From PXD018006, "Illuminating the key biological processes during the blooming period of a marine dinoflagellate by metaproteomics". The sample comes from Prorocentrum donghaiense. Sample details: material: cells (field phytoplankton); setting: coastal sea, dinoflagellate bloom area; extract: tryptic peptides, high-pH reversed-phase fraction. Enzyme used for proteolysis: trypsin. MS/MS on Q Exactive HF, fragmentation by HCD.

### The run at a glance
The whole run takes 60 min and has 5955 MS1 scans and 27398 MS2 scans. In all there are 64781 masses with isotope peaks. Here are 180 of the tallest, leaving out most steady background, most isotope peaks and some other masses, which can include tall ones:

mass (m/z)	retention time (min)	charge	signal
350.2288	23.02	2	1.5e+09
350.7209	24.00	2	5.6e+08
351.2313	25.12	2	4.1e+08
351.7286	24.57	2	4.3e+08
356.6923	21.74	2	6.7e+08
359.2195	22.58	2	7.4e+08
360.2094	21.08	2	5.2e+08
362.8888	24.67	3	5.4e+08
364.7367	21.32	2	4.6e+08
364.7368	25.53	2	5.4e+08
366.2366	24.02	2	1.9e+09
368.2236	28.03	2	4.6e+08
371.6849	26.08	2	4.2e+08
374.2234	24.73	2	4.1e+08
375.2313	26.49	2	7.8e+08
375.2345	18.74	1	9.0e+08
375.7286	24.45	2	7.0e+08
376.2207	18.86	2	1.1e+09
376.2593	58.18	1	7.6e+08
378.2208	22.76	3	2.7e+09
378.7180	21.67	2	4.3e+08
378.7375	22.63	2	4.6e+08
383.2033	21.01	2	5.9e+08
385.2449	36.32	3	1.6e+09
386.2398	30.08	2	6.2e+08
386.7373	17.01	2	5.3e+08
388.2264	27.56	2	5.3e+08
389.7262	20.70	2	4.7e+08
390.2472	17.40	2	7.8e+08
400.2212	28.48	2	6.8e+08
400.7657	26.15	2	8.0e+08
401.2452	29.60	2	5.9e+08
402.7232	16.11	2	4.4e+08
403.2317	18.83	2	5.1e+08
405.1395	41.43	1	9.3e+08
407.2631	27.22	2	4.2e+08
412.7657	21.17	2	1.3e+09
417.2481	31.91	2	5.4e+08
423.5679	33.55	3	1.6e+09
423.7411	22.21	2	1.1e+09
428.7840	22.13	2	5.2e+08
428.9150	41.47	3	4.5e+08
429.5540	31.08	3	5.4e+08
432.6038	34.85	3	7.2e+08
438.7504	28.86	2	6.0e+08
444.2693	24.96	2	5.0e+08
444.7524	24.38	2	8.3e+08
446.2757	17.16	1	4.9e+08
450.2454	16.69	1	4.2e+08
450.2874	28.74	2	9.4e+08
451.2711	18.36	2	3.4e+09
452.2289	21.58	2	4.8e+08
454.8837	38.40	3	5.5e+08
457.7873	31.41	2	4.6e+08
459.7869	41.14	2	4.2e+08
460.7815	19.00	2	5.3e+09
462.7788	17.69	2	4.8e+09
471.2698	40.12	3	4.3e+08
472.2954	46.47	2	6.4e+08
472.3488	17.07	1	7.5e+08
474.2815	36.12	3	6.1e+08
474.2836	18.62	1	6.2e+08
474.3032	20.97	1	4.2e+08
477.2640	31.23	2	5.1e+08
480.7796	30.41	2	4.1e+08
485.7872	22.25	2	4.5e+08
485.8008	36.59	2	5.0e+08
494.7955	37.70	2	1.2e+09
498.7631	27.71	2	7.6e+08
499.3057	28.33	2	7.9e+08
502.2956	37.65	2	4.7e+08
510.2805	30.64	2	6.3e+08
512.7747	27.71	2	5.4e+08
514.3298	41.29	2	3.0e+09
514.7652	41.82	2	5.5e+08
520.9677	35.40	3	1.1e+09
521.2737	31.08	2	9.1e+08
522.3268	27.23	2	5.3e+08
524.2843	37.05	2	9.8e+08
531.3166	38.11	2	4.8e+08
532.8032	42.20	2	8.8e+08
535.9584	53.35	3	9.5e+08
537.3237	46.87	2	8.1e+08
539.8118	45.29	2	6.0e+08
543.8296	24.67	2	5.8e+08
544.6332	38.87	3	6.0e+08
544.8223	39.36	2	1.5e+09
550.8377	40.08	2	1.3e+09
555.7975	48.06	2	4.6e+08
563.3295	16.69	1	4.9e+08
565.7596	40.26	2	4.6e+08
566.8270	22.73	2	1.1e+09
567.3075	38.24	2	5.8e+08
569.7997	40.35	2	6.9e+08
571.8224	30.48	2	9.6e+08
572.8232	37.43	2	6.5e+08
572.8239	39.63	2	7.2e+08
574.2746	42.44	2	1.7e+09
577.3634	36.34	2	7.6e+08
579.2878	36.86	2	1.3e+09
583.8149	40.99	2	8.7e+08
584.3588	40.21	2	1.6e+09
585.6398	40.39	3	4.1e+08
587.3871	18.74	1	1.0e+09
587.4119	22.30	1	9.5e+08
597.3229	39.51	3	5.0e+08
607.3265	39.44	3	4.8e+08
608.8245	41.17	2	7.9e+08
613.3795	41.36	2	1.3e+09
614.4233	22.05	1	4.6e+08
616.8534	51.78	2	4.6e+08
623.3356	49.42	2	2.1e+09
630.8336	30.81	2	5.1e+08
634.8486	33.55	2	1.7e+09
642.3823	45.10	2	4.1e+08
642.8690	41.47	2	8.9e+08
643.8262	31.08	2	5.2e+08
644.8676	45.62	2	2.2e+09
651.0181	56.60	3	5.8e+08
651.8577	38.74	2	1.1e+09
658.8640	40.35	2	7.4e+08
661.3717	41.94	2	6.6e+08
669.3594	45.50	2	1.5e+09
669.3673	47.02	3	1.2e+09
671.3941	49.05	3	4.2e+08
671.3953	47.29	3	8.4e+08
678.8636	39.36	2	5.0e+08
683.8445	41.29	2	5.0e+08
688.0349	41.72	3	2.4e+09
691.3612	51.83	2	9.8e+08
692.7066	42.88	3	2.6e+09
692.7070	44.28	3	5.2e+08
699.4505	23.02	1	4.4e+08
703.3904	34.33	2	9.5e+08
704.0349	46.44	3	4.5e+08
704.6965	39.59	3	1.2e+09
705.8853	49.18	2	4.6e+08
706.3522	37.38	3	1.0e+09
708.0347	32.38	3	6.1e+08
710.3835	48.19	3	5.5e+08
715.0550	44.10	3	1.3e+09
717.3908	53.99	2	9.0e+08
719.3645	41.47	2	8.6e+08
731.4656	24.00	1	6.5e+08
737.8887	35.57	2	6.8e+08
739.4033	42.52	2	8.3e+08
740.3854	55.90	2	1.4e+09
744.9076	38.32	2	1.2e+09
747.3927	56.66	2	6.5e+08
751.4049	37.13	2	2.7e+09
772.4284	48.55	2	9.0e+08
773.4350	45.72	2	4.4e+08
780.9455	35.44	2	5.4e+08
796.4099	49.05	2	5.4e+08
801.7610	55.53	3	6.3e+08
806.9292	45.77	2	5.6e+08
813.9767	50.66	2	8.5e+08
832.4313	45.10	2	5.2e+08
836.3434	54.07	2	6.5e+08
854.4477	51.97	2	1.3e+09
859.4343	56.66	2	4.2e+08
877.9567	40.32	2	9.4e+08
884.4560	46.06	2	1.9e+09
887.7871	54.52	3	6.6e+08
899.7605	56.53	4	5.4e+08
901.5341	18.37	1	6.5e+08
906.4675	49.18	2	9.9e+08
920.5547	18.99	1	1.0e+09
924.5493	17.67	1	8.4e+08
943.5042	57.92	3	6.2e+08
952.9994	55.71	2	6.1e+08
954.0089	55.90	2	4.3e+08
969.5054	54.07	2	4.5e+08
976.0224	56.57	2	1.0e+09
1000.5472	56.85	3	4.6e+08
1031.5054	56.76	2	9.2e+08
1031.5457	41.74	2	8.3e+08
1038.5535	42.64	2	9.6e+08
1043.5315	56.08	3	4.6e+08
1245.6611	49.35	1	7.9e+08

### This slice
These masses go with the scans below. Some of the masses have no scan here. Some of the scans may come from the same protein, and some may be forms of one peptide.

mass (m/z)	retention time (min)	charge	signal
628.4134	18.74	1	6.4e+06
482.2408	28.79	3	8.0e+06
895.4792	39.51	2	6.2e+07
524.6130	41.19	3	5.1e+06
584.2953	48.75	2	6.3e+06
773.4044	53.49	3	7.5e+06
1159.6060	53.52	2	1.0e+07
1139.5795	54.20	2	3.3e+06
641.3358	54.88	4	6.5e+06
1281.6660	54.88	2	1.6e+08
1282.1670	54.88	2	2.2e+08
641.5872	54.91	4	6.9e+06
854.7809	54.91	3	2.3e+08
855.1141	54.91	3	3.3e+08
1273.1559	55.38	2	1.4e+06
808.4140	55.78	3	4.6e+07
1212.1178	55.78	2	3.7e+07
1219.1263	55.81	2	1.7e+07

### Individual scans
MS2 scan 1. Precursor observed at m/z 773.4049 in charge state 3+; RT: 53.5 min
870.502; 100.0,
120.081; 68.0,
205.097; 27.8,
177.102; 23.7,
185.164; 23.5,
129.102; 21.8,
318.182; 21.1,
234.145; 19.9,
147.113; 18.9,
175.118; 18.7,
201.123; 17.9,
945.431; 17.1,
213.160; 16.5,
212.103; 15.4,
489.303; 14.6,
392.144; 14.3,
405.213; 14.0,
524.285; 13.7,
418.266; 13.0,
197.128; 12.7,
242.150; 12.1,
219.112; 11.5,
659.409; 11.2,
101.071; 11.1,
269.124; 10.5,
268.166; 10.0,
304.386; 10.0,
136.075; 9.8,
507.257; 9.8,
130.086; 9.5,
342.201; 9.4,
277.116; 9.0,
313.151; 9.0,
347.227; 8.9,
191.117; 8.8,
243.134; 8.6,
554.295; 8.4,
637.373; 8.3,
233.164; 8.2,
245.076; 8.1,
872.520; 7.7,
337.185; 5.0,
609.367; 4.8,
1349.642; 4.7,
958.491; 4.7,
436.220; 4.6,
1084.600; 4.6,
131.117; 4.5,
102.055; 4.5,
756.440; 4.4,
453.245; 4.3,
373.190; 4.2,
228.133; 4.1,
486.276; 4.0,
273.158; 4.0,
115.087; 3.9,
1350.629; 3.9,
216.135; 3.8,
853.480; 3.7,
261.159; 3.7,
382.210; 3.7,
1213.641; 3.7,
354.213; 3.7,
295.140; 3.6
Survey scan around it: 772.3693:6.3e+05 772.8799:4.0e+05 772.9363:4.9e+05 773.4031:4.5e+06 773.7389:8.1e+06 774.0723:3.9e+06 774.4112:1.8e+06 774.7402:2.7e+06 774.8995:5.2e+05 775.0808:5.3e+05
Identified fragments: y1+ +K at 147.11, y2+ +S at 234.15, y3+ +L at 347.23, y4+ +A at 418.27, y5+ +A at 489.30, y7+ +GL at 659.41, y9+ +PN at 870.50, y11+ +DV at 1084.60, y12+ +E at 1213.64, b13+ at 1349.64, y1-H2O+ at 129.10, y1-NH3+ at 130.09, y2-H2O+ at 216.14, y4-NH3++ at 201.12, y9-NH3+ at 853.48, int. GIA at 242.15, int. PNG at 269.12, int. PNGL at 382.21, int. FED at 392.14, int. PNGLA at 453.25, int. PNGLAA at 524.29, E immonium at 102.06, F immonium at 120.08
What it could be:
- GM[+15.9949]LSPSKGIAFEDVPNGLAALSK (85%)
- GMLSP[+15.9949]SKGIAFEDVPNGLAALSK (15%)
Localization is not certain.
Protein: Uncharacterized protein (PCOR1329_LOCUS79069, A0ABN9XVI2, Prorocentrum cordatum)

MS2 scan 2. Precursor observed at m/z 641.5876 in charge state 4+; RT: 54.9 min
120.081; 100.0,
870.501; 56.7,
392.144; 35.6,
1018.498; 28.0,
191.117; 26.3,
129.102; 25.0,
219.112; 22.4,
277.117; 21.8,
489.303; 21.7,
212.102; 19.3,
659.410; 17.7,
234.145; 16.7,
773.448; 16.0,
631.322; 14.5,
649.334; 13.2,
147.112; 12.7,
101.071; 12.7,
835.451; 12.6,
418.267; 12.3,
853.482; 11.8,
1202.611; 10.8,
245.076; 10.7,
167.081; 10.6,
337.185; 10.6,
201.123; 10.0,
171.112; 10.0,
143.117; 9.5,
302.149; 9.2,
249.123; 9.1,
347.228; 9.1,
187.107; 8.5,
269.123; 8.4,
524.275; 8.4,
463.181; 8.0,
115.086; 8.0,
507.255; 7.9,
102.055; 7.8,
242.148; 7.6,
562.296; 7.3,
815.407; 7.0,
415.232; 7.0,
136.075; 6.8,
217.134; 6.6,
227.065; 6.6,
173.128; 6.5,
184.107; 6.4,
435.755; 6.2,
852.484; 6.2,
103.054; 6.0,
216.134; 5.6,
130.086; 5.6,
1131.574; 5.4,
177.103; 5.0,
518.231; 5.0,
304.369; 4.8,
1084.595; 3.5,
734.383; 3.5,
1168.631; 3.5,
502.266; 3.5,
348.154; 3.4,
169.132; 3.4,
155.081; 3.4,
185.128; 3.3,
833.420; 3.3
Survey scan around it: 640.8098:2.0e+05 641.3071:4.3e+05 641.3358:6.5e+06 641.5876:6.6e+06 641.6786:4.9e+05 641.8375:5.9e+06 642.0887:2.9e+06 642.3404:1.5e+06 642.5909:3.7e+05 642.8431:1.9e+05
Identified fragments: y1+ +K at 147.11, y2+ +S at 234.15, y3+ +L at 347.23, y4+ +A at 418.27, y5+ +A at 489.30, y7+ +GL at 659.41, y8+ +N at 773.45, y9+ +P at 870.50, y9++ at 435.76, y11+ +DV at 1084.60, b3+ +FPG at 302.15, b10+ at 1018.50, b11+ +I at 1131.57, b12+ +A at 1202.61, y1-H2O+ at 129.10, y1-NH3+ at 130.09, y2-H2O+ at 216.13, y4-NH3++ at 201.12, y9-H2O+ at 852.48, y9-NH3+ at 853.48, a2+ at 217.13, int. GI-CO at 143.12, int. PG at 155.08, int. GI at 171.11, int. PN-CO at 184.11, int. IA at 185.13, int. AF-CO at 191.12, int. PN at 212.10, int. AF at 219.11, int. ED-H2O at 227.07, int. GIA at 242.15, int. ED at 245.08, int. FE-CO at 249.12, int. PNG at 269.12, int. FE at 277.12, int. AFE at 348.15, int. FED at 392.14, int. AFED at 463.18, E immonium at 102.06, F immonium at 120.08
What it could be:
- FPGM[+15.9949]LSPSKGIAFEDVPNGLAALSK isolated at M+1 (70%)
- FP[+15.9949]GMLSPSKGIAFEDVPNGLAALSK isolated at M+1 (20%)
- FPGMLSP[+15.9949]SKGIAFEDVPNGLAALSK isolated at M+1 (10%)
Localization is not certain.
Protein: Uncharacterized protein (PCOR1329_LOCUS79069, A0ABN9XVI2, Prorocentrum cordatum)

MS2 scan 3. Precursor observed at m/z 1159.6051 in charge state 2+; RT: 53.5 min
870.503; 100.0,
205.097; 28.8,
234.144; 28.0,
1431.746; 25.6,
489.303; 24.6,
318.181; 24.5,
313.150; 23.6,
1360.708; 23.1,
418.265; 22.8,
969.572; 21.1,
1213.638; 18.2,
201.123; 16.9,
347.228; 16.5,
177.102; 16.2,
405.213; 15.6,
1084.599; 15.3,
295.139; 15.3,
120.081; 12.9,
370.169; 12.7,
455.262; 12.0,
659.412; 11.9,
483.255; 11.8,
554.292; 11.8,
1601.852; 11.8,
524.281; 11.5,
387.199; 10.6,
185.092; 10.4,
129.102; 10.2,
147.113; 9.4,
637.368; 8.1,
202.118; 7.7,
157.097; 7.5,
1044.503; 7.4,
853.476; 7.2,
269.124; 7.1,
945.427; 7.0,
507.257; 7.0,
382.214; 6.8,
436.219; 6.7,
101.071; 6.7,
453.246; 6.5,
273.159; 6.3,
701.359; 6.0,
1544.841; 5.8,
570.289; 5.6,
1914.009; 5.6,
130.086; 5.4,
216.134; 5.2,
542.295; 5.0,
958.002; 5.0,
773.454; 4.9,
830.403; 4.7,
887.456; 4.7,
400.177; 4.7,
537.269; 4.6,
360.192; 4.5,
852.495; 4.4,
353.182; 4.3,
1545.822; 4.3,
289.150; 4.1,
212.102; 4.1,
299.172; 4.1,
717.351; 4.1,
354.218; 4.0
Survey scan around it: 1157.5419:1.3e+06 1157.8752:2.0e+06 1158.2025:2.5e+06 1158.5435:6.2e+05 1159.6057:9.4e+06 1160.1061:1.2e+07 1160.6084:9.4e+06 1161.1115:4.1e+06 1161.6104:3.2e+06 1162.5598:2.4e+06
Same neutral mass as scan 1, at another charge and at about the same time. Recurring here: that scan's y2+, y3+, y4+, y5+, y7+, y9+, y11+ and y12+.
Identified fragments: y1+ +K at 147.11, y2+ +S at 234.14, y3+ +L at 347.23, y4+ +A at 418.27, y5+ +A at 489.30, y7+ +GL at 659.41, y8+ +N at 773.45, y9+ +P at 870.50, y10+ +V at 969.57, y11+ +D at 1084.60, y12+ +E at 1213.64, y13+ +F at 1360.71, y14+ +A at 1431.75, y15+ +I at 1544.84, y16+ +G at 1601.85, b9+ at 887.46, b16++ at 830.40, y1-H2O+ at 129.10, y1-NH3+ at 130.09, y2-H2O+ at 216.13, y9-H2O+ at 852.50, y9-NH3+ at 853.48, int. SP-CO at 157.10, int. SP at 185.09, int. LS at 201.12, int. PN at 212.10, int. PNG at 269.12, int. PNGLA at 453.25, int. PNGLAA at 524.28, F immonium at 120.08
What it could be:
- GM[+15.9949]LSPSKGIAFEDVPNGLAALSK (95%)
Protein: Uncharacterized protein (PCOR1329_LOCUS79069, A0ABN9XVI2, Prorocentrum cordatum)

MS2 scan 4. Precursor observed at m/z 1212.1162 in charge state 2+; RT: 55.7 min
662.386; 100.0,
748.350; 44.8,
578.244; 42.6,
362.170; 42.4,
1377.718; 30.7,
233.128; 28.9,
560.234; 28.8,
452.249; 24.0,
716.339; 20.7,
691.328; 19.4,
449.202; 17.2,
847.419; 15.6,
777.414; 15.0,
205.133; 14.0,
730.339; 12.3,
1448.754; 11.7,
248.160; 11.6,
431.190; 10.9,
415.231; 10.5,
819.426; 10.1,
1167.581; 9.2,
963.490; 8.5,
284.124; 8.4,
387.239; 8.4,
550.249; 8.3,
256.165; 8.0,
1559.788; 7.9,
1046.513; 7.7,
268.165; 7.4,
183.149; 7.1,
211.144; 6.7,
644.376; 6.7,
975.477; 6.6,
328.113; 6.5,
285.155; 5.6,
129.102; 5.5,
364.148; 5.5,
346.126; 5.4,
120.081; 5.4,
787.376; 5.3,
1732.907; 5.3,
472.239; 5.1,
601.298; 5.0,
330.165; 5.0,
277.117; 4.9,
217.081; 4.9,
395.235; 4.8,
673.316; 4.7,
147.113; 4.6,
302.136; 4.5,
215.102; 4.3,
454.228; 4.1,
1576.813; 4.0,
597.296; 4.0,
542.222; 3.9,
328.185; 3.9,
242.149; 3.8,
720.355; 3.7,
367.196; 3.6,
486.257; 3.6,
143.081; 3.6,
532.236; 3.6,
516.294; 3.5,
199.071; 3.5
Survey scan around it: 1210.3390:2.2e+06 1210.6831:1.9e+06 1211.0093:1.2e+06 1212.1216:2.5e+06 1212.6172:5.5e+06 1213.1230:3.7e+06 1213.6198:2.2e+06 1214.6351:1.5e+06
Identified fragments: y1+ +K at 147.11, y2+ +T at 248.16, y4+ +GF at 452.25, y6+ +PI at 662.39, y7+ +D at 777.41, y8+ +W at 963.49, y10+ +GF at 1167.58, y12+ +PL at 1377.72, y13+ +A at 1448.75, y14+ +Q at 1576.81, y16+ +GV at 1732.91, b3+ +AFE[+14.0157] at 362.17, b4+ +S at 449.20, b5+ +E at 578.24, b6+ +L at 691.33, b7+ +G at 748.35, b8+ +V at 847.42, b9+ +Q at 975.48, b10+ +A at 1046.51, y1-H2O+ at 129.10, y6-H2O+ at 644.38, y14-NH3+ at 1559.79, b4-H2O+ at 431.19, b5-H2O+ at 560.23, b6-H2O+ at 673.32, b7-H2O+ at 730.34, a5+ at 550.25, a7+ at 720.36, a8+ at 819.43, int. PL-CO at 183.15, int. SE-H2O at 199.07, int. PL at 211.14, int. SE at 217.08, int. PLG at 268.17, int. GVQ at 285.16, int. SEL at 330.17, int. PLGF at 415.23, int. PLGFWD at 716.34, F immonium at 120.08
What it could be:
- AFE[+14.0157]SELGVQAPLGFWDPIGFTK (30%)
Protein: Uncharacterized protein (PCOR1329_LOCUS79069, A0ABN9XVI2, Prorocentrum cordatum), if the peptide is right

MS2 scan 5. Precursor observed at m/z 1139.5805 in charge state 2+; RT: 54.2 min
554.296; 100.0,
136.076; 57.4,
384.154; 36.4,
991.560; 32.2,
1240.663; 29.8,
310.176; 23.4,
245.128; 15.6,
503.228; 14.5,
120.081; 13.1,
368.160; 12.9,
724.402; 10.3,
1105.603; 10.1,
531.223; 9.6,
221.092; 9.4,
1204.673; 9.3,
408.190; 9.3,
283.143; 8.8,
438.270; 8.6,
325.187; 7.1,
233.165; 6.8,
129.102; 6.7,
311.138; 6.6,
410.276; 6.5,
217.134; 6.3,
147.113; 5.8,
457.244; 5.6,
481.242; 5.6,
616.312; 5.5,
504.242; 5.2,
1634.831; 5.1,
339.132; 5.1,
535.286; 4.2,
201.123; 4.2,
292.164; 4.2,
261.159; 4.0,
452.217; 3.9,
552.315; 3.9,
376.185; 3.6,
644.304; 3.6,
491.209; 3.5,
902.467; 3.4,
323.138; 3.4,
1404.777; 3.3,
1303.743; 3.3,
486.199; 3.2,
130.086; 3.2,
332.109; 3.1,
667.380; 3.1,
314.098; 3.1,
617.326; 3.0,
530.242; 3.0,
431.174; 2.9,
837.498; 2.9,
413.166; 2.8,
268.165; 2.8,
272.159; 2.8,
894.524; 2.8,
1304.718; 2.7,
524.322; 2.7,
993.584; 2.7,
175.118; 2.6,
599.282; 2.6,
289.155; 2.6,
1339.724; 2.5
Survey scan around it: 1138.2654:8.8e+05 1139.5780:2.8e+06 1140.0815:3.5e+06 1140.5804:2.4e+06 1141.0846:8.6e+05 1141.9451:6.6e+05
Identified fragments: y1+ +K at 147.11, y2+ +Y at 310.18, y3+ +F at 457.24, y4+ +P at 554.30, y5+ +I at 667.38, y6+ +G at 724.40, y9+ +PGL at 991.56, y10+ +N at 1105.60, y11+ +V at 1204.67, y12+ +V at 1303.74, y13+ +T at 1404.78, y15+ +DD at 1634.83, b2+ +YG at 221.09, b3+ +Y at 384.15, b4+ +F at 531.22, b5+ +I at 644.30, y1-H2O+ at 129.10, y1-NH3+ at 130.09, y2-H2O+ at 292.16, a4+ at 503.23, a5+ at 616.31, int. TV at 201.12, int. PF-CO at 217.13, int. FI-CO at 233.17, int. PF at 245.13, int. FI at 261.16, int. PGL at 268.17, int. YF-CO at 283.14, int. YF at 311.14, int. DDT-H2O at 314.10, int. PGLG at 325.19, int. DDT at 332.11, int. GYF at 368.16, int. FID at 376.19, int. PFY at 408.19, int. DDTV at 431.17, int. PGLGI at 438.27, int. GYFI at 481.24, F immonium at 120.08, Y immonium at 136.08
What it could be:
- YGYFIDDTVVNPGLGIPFYK (99%)
Protein: Ureidoglycolate hydrolase (PCOR1329_LOCUS77573, A0ABN9XNU8, Prorocentrum cordatum)

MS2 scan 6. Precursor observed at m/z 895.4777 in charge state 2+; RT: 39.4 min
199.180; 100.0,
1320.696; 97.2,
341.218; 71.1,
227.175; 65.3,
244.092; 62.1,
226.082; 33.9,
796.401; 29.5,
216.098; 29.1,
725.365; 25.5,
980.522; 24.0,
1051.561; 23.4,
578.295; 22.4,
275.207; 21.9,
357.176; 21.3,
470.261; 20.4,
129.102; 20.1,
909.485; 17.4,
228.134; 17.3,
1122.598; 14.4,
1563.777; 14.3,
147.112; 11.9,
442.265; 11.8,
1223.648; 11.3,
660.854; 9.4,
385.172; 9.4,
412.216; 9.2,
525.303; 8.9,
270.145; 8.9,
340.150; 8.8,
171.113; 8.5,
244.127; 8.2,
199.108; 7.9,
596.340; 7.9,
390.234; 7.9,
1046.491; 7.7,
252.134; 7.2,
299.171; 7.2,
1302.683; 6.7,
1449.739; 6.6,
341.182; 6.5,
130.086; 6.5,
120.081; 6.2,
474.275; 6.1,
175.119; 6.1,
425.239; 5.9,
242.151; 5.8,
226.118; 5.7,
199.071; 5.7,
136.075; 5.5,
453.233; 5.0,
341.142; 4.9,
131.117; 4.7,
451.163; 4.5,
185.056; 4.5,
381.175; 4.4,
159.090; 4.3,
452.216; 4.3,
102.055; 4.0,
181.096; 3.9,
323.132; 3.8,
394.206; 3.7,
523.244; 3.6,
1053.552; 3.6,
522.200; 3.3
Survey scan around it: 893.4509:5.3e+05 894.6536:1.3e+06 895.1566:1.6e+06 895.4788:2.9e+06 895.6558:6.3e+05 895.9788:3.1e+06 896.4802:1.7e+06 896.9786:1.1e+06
Identified fragments: y1+ +K at 147.11, y2+ +K at 275.21, y3+ +D at 390.23, y5+ +GM at 578.30, y6+ +F at 725.37, y7+ +A at 796.40, y8+ +L at 909.49, y9+ +A at 980.52, y10+ +A at 1051.56, y11+ +A at 1122.60, y12+ +T at 1223.65, y13+ +P at 1320.70, y13++ at 660.85, y14+ +E at 1449.74, y15+ +N at 1563.78, b2+ +II at 227.18, b3+ +N at 341.22, b4+ +E at 470.26, y1-H2O+ at 129.10, y1-NH3+ at 130.09, y13-H2O+ at 1302.68, b4-NH3+ at 453.23, a2+ at 199.18, a4+ at 442.27, int. PT-CO at 171.11, int. PT-H2O at 181.10, int. PT at 199.11, int. NE-CO at 216.10, int. NE-H2O at 226.08, int. IN at 228.13, int. NE at 244.09, int. DK at 244.13, int. PTA-H2O at 252.13, int. PTA at 270.15, int. NEP-H2O at 323.13, int. NEP at 341.14, int. PTAA at 341.18, int. INE at 357.18, int. PTAAA at 412.22, int. FGMD at 451.16, int. PTAAAL at 525.30, E immonium at 102.06, F immonium at 120.08
What it could be:
- IINEPTAAALAFGMDKK (75%)

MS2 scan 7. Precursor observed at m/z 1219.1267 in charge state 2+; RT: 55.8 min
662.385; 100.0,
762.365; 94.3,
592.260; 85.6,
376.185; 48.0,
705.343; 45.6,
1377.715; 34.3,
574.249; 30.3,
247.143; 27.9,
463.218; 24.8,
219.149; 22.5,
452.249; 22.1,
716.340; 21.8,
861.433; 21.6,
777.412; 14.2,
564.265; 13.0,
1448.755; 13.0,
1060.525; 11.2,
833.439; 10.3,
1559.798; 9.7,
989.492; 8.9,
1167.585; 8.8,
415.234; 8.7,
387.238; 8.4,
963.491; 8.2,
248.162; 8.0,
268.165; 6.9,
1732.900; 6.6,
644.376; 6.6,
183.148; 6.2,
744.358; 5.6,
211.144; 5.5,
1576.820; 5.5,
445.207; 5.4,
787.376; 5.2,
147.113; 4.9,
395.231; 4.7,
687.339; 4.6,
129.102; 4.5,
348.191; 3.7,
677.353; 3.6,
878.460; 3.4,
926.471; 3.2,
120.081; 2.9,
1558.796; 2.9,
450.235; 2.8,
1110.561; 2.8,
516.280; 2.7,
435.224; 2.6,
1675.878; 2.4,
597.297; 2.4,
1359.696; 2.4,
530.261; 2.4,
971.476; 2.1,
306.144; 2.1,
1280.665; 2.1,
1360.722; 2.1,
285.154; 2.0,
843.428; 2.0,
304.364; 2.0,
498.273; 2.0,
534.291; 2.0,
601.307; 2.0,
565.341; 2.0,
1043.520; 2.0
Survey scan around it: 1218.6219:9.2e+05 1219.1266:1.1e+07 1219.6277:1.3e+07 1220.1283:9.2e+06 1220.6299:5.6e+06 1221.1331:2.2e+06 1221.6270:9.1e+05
Identified fragments: no ion series assigned
What it could be: no peptide assigned

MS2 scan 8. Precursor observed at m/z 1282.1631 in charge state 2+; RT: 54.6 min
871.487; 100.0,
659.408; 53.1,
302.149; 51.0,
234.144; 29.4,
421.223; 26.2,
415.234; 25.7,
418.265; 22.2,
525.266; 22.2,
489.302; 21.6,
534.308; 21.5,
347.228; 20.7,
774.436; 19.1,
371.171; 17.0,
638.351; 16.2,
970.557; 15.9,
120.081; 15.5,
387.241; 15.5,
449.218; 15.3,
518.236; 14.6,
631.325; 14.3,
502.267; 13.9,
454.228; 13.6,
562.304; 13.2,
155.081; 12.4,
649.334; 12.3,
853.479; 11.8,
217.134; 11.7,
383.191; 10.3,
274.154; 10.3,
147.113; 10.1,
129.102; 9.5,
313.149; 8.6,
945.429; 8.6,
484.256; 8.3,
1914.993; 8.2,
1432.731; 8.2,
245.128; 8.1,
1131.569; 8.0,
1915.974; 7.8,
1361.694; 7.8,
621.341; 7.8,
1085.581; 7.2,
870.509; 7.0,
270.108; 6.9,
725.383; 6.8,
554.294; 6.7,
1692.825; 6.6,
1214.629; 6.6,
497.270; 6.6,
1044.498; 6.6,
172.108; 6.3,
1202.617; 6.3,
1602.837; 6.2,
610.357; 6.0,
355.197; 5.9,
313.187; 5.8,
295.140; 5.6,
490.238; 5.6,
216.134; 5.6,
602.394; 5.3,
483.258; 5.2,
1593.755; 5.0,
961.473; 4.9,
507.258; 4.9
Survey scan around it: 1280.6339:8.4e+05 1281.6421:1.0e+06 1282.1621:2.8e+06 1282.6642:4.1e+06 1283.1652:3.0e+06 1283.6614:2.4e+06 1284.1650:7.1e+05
Relative to scan 3, this peptide measures about 245.12 Da heavier. The peaks in common include that scan's y1+, y2+, y3+, y4+, y5+ and y7+.
Identified fragments: y1+ +K at 147.11, y2+ +S at 234.14, y3+ +L at 347.23, y4+ +A at 418.27, y5+ +A at 489.30, y7+ +GL at 659.41, y8+ +N[+0.9840] at 774.44, y9+ +P at 871.49, y10+ +V at 970.56, y11+ +D at 1085.58, y12+ +E at 1214.63, y13+ +F at 1361.69, y14+ +A at 1432.73, y16+ +GI at 1602.84, b2+ +FP at 245.13, b3+ +G at 302.15, b9+ at 961.47, b12+ +GIA at 1202.62, b15+ +FED at 1593.76, b16+ +V at 1692.83, y1-H2O+ at 129.10, y2-H2O+ at 216.13, y9-H2O+ at 853.48, a2+ at 217.13, a3+ at 274.15, int. PG at 155.08, int. PN[+0.9840]G at 270.11, int. PSK at 313.19, int. PN[+0.9840]GL at 383.19, int. PN[+0.9840]GLA at 454.23, int. PN[+0.9840]GLAA at 525.27, F immonium at 120.08
What it could be:
- FPGM[+15.9949]LSPSKGIAFEDVPN[+0.9840]GLAALSK (85%)
- FP[+15.9949]GMLSPSKGIAFEDVPN[+0.9840]GLAALSK (5%)
Localization is not certain.
Protein: Uncharacterized protein (PCOR1329_LOCUS79069, A0ABN9XVI2, Prorocentrum cordatum)

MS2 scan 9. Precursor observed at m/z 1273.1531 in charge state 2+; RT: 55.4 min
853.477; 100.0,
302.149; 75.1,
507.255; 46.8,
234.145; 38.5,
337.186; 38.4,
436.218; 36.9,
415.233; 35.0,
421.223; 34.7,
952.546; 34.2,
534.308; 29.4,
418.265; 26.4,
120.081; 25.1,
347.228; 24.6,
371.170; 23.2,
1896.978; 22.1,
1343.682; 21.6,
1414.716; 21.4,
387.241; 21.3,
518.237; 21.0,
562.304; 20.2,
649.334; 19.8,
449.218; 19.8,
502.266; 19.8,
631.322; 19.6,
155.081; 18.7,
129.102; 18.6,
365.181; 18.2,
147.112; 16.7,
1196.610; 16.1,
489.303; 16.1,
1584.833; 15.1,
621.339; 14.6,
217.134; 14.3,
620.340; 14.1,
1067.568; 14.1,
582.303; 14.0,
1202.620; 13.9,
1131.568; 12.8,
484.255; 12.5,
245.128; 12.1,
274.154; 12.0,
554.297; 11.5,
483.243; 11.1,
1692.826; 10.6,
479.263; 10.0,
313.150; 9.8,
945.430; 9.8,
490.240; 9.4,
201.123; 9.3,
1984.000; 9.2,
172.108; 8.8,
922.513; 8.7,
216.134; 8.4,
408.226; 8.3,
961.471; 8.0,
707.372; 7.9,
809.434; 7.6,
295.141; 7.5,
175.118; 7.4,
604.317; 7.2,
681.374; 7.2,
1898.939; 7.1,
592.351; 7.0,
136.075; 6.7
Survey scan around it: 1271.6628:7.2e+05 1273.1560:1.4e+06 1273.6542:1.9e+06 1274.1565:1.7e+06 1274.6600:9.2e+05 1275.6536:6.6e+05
Against scan 8, this peptide measures about 18.02 Da lighter. Recurring here: scan 8's b9+, b12+, b16+, y1+, y2+, y3+, y4+ and y5+. Shifted by that mass: scan 8's y9+ to 853.48, y10+ to 952.55, y11+ to 1067.57, y12+ to 1196.61, y13+ to 1343.68.
Identified fragments: y1+ +K at 147.11, y2+ +S at 234.15, y3+ +L at 347.23, y4+ +A at 418.27, y5+ +A at 489.30, y9+ at 853.48, y10+ +V at 952.55, y11+ +D at 1067.57, y12+ +E at 1196.61, y13+ +F at 1343.68, y14+ +A at 1414.72, y16+ +GI at 1584.83, b2+ +FP at 245.13, b3+ +G at 302.15, b9+ at 961.47, b12+ +GIA at 1202.62, b16+ at 1692.83, y1-H2O+ at 129.10, y2-H2O+ at 216.13, a2+ at 217.13, a3+ at 274.15, int. PG at 155.08, int. LS at 201.12, int. PN[-17.0265]GL at 365.18, int. PN[-17.0265]GLA at 436.22, int. PN[-17.0265]GLAA at 507.26, F immonium at 120.08
What it could be:
- FPGM[+15.9949]LSPSKGIAFEDVPN[-17.0265]GLAALSK (65%)
Protein: Uncharacterized protein (PCOR1329_LOCUS79069, A0ABN9XVI2, Prorocentrum cordatum), if the peptide is right

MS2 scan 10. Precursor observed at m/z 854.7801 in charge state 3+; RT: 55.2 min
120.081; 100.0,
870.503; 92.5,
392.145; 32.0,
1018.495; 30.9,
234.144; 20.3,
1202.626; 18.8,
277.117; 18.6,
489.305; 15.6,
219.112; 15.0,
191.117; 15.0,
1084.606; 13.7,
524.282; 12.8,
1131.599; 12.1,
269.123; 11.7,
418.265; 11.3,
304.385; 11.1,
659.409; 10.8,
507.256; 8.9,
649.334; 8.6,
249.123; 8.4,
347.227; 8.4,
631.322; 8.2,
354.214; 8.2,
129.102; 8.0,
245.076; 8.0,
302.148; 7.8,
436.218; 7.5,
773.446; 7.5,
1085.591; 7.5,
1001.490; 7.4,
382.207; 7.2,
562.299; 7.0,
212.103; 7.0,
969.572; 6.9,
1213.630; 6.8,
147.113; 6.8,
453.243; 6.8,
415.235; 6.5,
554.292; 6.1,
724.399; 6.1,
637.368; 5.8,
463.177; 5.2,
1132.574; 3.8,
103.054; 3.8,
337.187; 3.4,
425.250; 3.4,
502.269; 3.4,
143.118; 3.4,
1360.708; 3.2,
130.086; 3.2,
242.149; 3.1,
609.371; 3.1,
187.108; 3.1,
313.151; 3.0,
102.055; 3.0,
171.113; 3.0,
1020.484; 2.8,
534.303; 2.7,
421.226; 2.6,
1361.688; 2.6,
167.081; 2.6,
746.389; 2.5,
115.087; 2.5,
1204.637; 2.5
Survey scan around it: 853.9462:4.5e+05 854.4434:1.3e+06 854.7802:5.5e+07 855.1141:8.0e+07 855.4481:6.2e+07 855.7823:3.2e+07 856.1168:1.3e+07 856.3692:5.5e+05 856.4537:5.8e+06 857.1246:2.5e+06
Against scan 8, this peptide measures about 0.99 Da lighter. Shared peaks include that scan's b3+, b12+, y1+, y2+, y3+, y4+, y5+ and y7+. Moved by the same mass: scan 8's y8+ to 773.45, y9+ to 870.50, y10+ to 969.57, y11+ to 1084.61, y12+ to 1213.63.
Identified fragments: y1+ +K at 147.11, y2+ +S at 234.14, y3+ +L at 347.23, y4+ +A at 418.27, y5+ +A at 489.31, y7+ +GL at 659.41, y8+ +N at 773.45, y9+ +P at 870.50, y10+ +V at 969.57, y11+ +D at 1084.61, y12+ +E at 1213.63, y13+ +F at 1360.71, b3+ +FPG at 302.15, b10+ at 1018.50, b11+ +I at 1131.60, b12+ +A at 1202.63, y1-H2O+ at 129.10, y1-NH3+ at 130.09, b10-NH3+ at 1001.49, int. GI-CO at 143.12, int. GI at 171.11, int. AF-CO at 191.12, int. PN at 212.10, int. AF at 219.11, int. GIA at 242.15, int. ED at 245.08, int. FE-CO at 249.12, int. PNG at 269.12, int. FE at 277.12, int. PNGL at 382.21, int. FED at 392.15, int. PNGLA at 453.24, int. PNGLAA at 524.28, E immonium at 102.06, F immonium at 120.08
What it could be:
- FPGM[+15.9949]LSPSKGIAFEDVPNGLAALSK (98%)
Protein: Uncharacterized protein (PCOR1329_LOCUS79069, A0ABN9XVI2, Prorocentrum cordatum)

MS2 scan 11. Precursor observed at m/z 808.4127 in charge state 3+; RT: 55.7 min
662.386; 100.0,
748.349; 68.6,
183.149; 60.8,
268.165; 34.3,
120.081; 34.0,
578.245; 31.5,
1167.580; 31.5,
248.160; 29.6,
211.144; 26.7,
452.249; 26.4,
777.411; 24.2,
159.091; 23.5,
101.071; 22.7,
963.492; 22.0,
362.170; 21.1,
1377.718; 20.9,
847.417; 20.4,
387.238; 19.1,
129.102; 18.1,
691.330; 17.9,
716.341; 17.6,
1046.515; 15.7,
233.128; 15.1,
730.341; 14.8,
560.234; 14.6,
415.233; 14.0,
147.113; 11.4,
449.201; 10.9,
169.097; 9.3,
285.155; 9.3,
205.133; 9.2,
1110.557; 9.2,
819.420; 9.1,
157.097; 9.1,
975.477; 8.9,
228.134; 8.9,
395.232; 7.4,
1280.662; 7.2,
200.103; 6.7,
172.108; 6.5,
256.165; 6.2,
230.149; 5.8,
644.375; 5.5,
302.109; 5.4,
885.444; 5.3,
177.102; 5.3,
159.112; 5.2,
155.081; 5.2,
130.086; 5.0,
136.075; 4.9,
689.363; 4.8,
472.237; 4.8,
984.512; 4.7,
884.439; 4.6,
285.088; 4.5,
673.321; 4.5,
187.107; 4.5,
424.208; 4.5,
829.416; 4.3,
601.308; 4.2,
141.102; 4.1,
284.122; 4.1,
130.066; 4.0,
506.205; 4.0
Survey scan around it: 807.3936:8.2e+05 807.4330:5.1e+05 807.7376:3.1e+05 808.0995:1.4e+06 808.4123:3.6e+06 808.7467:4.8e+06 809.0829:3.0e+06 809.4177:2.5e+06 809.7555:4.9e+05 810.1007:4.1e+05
Identified fragments: y1+ +K at 147.11, y2+ +T at 248.16, y3+ +F at 395.23, y4+ +G at 452.25, y6+ +PI at 662.39, y7+ +D at 777.41, y8+ +W at 963.49, y9+ +F at 1110.56, y10+ +G at 1167.58, y11+ +L at 1280.66, y12+ +P at 1377.72, y12++ at 689.36, b3+ +AFE[+14.0157] at 362.17, b4+ +S at 449.20, b5+ +E at 578.25, b6+ +L at 691.33, b7+ +G at 748.35, b8+ +V at 847.42, b9+ +Q at 975.48, b10+ +A at 1046.52, y1-H2O+ at 129.10, y1-NH3+ at 130.09, y2-H2O+ at 230.15, y6-H2O+ at 644.38, b5-H2O+ at 560.23, b6-H2O+ at 673.32, b7-H2O+ at 730.34, a8+ at 819.42, int. AP-CO at 141.10, int. GV at 157.10, int. AP at 169.10, int. QA-CO at 172.11, int. PL-CO at 183.15, int. QA at 200.10, int. PL at 211.14, int. VQ at 228.13, int. PLG at 268.17, int. GVQ at 285.16, int. PLGF at 415.23, int. GFWD at 506.21, int. PLGFW at 601.31, int. PLGFWD at 716.34, Q immonium at 101.07, F immonium at 120.08, W immonium at 159.09
What it could be:
- AFE[+14.0157]SELGVQAPLGFWDPIGFTK (35%)
Protein: Uncharacterized protein (PCOR1329_LOCUS79069, A0ABN9XVI2, Prorocentrum cordatum), if the peptide is right

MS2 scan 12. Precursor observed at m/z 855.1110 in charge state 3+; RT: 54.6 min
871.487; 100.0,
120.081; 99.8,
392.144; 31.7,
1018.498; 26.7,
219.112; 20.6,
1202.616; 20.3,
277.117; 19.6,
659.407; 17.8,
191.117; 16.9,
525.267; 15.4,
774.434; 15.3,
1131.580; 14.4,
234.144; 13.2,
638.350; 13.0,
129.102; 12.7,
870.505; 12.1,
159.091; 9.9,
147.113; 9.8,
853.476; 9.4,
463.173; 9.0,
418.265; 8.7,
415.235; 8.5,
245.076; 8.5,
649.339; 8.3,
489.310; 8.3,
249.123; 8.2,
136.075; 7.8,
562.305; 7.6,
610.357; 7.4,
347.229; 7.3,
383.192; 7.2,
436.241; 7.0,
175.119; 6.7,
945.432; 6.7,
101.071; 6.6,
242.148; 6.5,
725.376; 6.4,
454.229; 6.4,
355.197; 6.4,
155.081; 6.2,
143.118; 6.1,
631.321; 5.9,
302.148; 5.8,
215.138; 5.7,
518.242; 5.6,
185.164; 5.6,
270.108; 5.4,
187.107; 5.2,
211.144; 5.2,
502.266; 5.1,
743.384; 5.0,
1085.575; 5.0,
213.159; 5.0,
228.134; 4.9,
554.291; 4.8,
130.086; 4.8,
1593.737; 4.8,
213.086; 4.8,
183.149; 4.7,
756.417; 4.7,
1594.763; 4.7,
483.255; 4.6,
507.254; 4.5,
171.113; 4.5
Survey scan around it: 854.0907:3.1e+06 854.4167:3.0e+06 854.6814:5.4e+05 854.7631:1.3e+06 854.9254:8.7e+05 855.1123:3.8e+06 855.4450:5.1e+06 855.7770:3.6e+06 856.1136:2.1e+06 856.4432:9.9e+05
The same neutral mass as scan 8, in a different charge state and at about the same time. Shared peaks include scan 8's y2+, y3+, y4+, y5+, y7+, y8+, y9+ and y11+.
Identified fragments: y1+ +K at 147.11, y2+ +S at 234.14, y3+ +L at 347.23, y4+ +A at 418.27, y5+ +A at 489.31, y7+ +GL at 659.41, y8+ +N[+0.9840] at 774.43, y9+ +P at 871.49, y9++ at 436.24, y11+ +DV at 1085.58, b3+ +FPG at 302.15, b10+ at 1018.50, b11+ +I at 1131.58, b12+ +A at 1202.62, b15+ +FED at 1593.74, y1-H2O+ at 129.10, y1-NH3+ at 130.09, y8-H2O+ at 756.42, y9-H2O+ at 853.48, int. GI-CO at 143.12, int. PG at 155.08, int. GI at 171.11, int. AF-CO at 191.12, int. PN[+0.9840] at 213.09, int. AF at 219.11, int. GIA at 242.15, int. ED at 245.08, int. FE-CO at 249.12, int. PN[+0.9840]G at 270.11, int. FE at 277.12, int. PN[+0.9840]GL at 383.19, int. FED at 392.14, int. PN[+0.9840]GLA at 454.23, int. PN[+0.9840]GLAA at 525.27, F immonium at 120.08
What it could be:
- FPGM[+15.9949]LSPSKGIAFEDVPN[+0.9840]GLAALSK (65%)
- FP[+15.9949]GMLSPSKGIAFEDVPN[+0.9840]GLAALSK (25%)
- FPGMLSP[+15.9949]SKGIAFEDVPN[+0.9840]GLAALSK (10%)
Localization is not certain.
Protein: Uncharacterized protein (PCOR1329_LOCUS79069, A0ABN9XVI2, Prorocentrum cordatum)

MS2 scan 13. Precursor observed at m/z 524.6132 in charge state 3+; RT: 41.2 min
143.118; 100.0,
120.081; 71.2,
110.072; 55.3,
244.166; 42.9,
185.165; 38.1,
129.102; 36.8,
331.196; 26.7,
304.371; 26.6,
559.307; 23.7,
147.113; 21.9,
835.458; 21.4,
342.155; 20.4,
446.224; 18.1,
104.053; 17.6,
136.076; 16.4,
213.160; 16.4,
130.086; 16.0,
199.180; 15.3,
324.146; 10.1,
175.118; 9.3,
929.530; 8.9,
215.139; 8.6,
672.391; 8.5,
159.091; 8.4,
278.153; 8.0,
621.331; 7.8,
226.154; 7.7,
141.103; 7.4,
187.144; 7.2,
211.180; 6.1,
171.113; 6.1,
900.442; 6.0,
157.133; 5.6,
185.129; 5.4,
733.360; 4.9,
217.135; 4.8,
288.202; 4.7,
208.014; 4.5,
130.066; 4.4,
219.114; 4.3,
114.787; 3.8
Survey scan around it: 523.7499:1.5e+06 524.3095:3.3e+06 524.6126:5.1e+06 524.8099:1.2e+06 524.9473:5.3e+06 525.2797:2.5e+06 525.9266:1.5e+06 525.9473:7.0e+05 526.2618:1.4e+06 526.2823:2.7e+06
Identified fragments: y1+ +K at 147.11, y2+ +P at 244.17, y3+ +S at 331.20, y4+ +D at 446.22, y5+ +I at 559.31, y6+ +L at 672.39, y9+ +SGI at 929.53, b2+ +GI at 171.11, b9+ at 900.44, y1-H2O+ at 129.10, y1-NH3+ at 130.09, y2-H2O+ at 226.15, a2+ at 143.12, int. GFH at 342.16, M immonium at 104.05, H immonium at 110.07, F immonium at 120.08
What it could be:
- GIGFHMSGILIDSPK (99%)
Protein: Transaldolase (PCOR1329_LOCUS48832, A0ABN9UJU1, Prorocentrum cordatum)

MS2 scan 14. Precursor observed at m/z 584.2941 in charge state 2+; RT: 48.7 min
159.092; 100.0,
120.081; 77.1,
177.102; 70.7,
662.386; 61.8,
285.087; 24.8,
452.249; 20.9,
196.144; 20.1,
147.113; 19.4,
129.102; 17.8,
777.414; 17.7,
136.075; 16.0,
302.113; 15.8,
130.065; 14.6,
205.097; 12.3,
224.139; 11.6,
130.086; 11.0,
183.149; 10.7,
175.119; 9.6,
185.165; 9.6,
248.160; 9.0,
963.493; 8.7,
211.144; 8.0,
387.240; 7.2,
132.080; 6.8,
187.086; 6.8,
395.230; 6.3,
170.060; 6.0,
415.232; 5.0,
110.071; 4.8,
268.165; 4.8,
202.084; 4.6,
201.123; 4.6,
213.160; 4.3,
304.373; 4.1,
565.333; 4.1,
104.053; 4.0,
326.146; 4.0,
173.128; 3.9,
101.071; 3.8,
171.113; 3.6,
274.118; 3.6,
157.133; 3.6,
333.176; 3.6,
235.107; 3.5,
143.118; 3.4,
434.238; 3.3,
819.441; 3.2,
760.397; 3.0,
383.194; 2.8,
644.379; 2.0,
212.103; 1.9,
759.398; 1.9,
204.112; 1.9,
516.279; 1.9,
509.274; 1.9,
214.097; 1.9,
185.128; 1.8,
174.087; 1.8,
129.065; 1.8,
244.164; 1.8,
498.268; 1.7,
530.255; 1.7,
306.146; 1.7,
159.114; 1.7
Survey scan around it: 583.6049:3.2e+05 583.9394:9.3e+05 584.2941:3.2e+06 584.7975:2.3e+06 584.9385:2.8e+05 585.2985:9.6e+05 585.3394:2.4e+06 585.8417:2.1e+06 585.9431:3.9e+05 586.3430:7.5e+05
Identified fragments: y1+ +K at 147.11, y2+ +T at 248.16, y3+ +F at 395.23, y4+ +G at 452.25, y5+ +I at 565.33, y6+ +P at 662.39, y7+ +D at 777.41, y8+ +W at 963.49, b2+ +GF at 205.10, y1-H2O+ at 129.10, y1-NH3+ at 130.09, y4-H2O+ at 434.24, y6-H2O+ at 644.38, y7-H2O+ at 759.40, b2-H2O+ at 187.09, a2+ at 177.10, int. IG-CO at 143.12, int. IG at 171.11, int. PI-CO at 183.15, int. PI at 211.14, int. PIG at 268.17, int. WD-CO at 274.12, int. WD at 302.11, int. GFT at 306.15, int. DPIG at 383.19, int. PIGF at 415.23, int. PIGFT at 516.28, F immonium at 120.08, W immonium at 159.09
What it could be:
- GFWDPIGFTK (99%)
Protein: Uncharacterized protein (PCOR1329_LOCUS79069, A0ABN9XVI2, Prorocentrum cordatum)

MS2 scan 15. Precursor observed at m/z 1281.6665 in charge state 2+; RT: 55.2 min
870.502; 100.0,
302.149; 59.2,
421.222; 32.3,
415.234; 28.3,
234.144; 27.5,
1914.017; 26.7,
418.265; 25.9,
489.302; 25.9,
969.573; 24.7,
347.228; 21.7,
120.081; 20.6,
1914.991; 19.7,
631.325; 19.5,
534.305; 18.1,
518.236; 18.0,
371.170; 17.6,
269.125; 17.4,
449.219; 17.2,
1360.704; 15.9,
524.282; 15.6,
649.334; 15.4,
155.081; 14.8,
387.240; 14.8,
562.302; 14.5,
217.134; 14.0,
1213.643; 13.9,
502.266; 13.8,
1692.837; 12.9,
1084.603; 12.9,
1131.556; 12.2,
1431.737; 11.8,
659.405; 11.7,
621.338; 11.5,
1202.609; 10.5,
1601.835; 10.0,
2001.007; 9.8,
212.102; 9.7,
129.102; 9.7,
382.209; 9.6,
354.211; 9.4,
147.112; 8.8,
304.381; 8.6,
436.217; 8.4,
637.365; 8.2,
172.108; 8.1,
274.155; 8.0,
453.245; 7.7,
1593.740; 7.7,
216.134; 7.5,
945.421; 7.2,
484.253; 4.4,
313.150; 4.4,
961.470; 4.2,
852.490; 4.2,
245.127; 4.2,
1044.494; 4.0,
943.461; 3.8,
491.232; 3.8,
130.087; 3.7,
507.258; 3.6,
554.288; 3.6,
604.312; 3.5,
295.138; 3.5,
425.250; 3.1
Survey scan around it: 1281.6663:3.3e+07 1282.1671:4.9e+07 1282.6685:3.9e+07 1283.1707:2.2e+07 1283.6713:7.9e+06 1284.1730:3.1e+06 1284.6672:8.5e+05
Same neutral mass as scan 10, at another charge and at about the same time. Shared peaks include scan 10's y4+, y5+, y7+, y9+, y10+, y11+, y12+ and y13+.
Identified fragments: y1+ +K at 147.11, y2+ +S at 234.14, y3+ +L at 347.23, y4+ +A at 418.27, y5+ +A at 489.30, y7+ +GL at 659.41, y9+ +PN at 870.50, y10+ +V at 969.57, y11+ +D at 1084.60, y12+ +E at 1213.64, y13+ +F at 1360.70, y14+ +A at 1431.74, y16+ +GI at 1601.84, y19+ +PSK at 1914.02, b2+ +FP at 245.13, b3+ +G at 302.15, b9+ at 961.47, b12+ +GIA at 1202.61, b15+ +FED at 1593.74, b16+ +V at 1692.84, y1-H2O+ at 129.10, y1-NH3+ at 130.09, y2-H2O+ at 216.13, y9-H2O+ at 852.49, b9-H2O+ at 943.46, a2+ at 217.13, a3+ at 274.16, int. PG at 155.08, int. PN at 212.10, int. PNG at 269.13, int. PNGL at 382.21, int. PNGLA at 453.25, int. PNGLAA at 524.28, F immonium at 120.08
What it could be:
- FPGM[+15.9949]LSPSKGIAFEDVPNGLAALSK (98%)
Protein: Uncharacterized protein (PCOR1329_LOCUS79069, A0ABN9XVI2, Prorocentrum cordatum)

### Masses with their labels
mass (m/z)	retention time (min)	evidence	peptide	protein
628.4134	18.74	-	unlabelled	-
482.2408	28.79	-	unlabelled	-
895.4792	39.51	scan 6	IINEPTAAALAFGMDKK (uncertain)	-
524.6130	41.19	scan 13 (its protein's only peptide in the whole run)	GIGFHMSGILIDSPK	Transaldolase (A0ABN9UJU1) (rests on one peptide)
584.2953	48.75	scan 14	GFWDPIGFTK	Uncharacterized protein (A0ABN9XVI2)
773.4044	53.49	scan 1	GM[+15.9949]LSPSKGIAFEDVPNGLAALSK (site uncertain)	Uncharacterized protein (A0ABN9XVI2)
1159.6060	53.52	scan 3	GM[+15.9949]LSPSKGIAFEDVPNGLAALSK	Uncharacterized protein (A0ABN9XVI2)
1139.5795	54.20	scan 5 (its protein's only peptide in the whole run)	YGYFIDDTVVNPGLGIPFYK	Ureidoglycolate hydrolase (A0ABN9XNU8) (rests on one peptide)
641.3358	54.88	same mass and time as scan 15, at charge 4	FPGM[+15.9949]LSPSKGIAFEDVPNGLAALSK	Uncharacterized protein (A0ABN9XVI2)
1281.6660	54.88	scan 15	FPGM[+15.9949]LSPSKGIAFEDVPNGLAALSK	Uncharacterized protein (A0ABN9XVI2)
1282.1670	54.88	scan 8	FPGM[+15.9949]LSPSKGIAFEDVPN[+0.9840]GLAALSK (site uncertain)	Uncharacterized protein (A0ABN9XVI2)
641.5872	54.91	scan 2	FPGM[+15.9949]LSPSKGIAFEDVPNGLAALSK isolated at M+1 (site uncertain)	Uncharacterized protein (A0ABN9XVI2)
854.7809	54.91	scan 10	FPGM[+15.9949]LSPSKGIAFEDVPNGLAALSK	Uncharacterized protein (A0ABN9XVI2)
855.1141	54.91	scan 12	FPGM[+15.9949]LSPSKGIAFEDVPN[+0.9840]GLAALSK (site uncertain)	Uncharacterized protein (A0ABN9XVI2)
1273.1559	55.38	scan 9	FPGM[+15.9949]LSPSKGIAFEDVPN[-17.0265]GLAALSK (uncertain)	Uncharacterized protein (A0ABN9XVI2), if the peptide is right
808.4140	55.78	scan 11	AFE[+14.0157]SELGVQAPLGFWDPIGFTK (only a guess)	Uncharacterized protein (A0ABN9XVI2), if the peptide is right
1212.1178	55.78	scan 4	AFE[+14.0157]SELGVQAPLGFWDPIGFTK (only a guess)	Uncharacterized protein (A0ABN9XVI2), if the peptide is right
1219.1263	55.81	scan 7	unlabelled	-

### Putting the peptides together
- Scans 1, 2, 3, 8, 10, 12, 14 and 15: 3 peptides of Uncharacterized protein (PCOR1329_LOCUS79069, A0ABN9XVI2, Prorocentrum cordatum). These scans cover residues 16-40 and 155-164 of its 1252 residues. Scans 4, 9 and 11 may belong here too.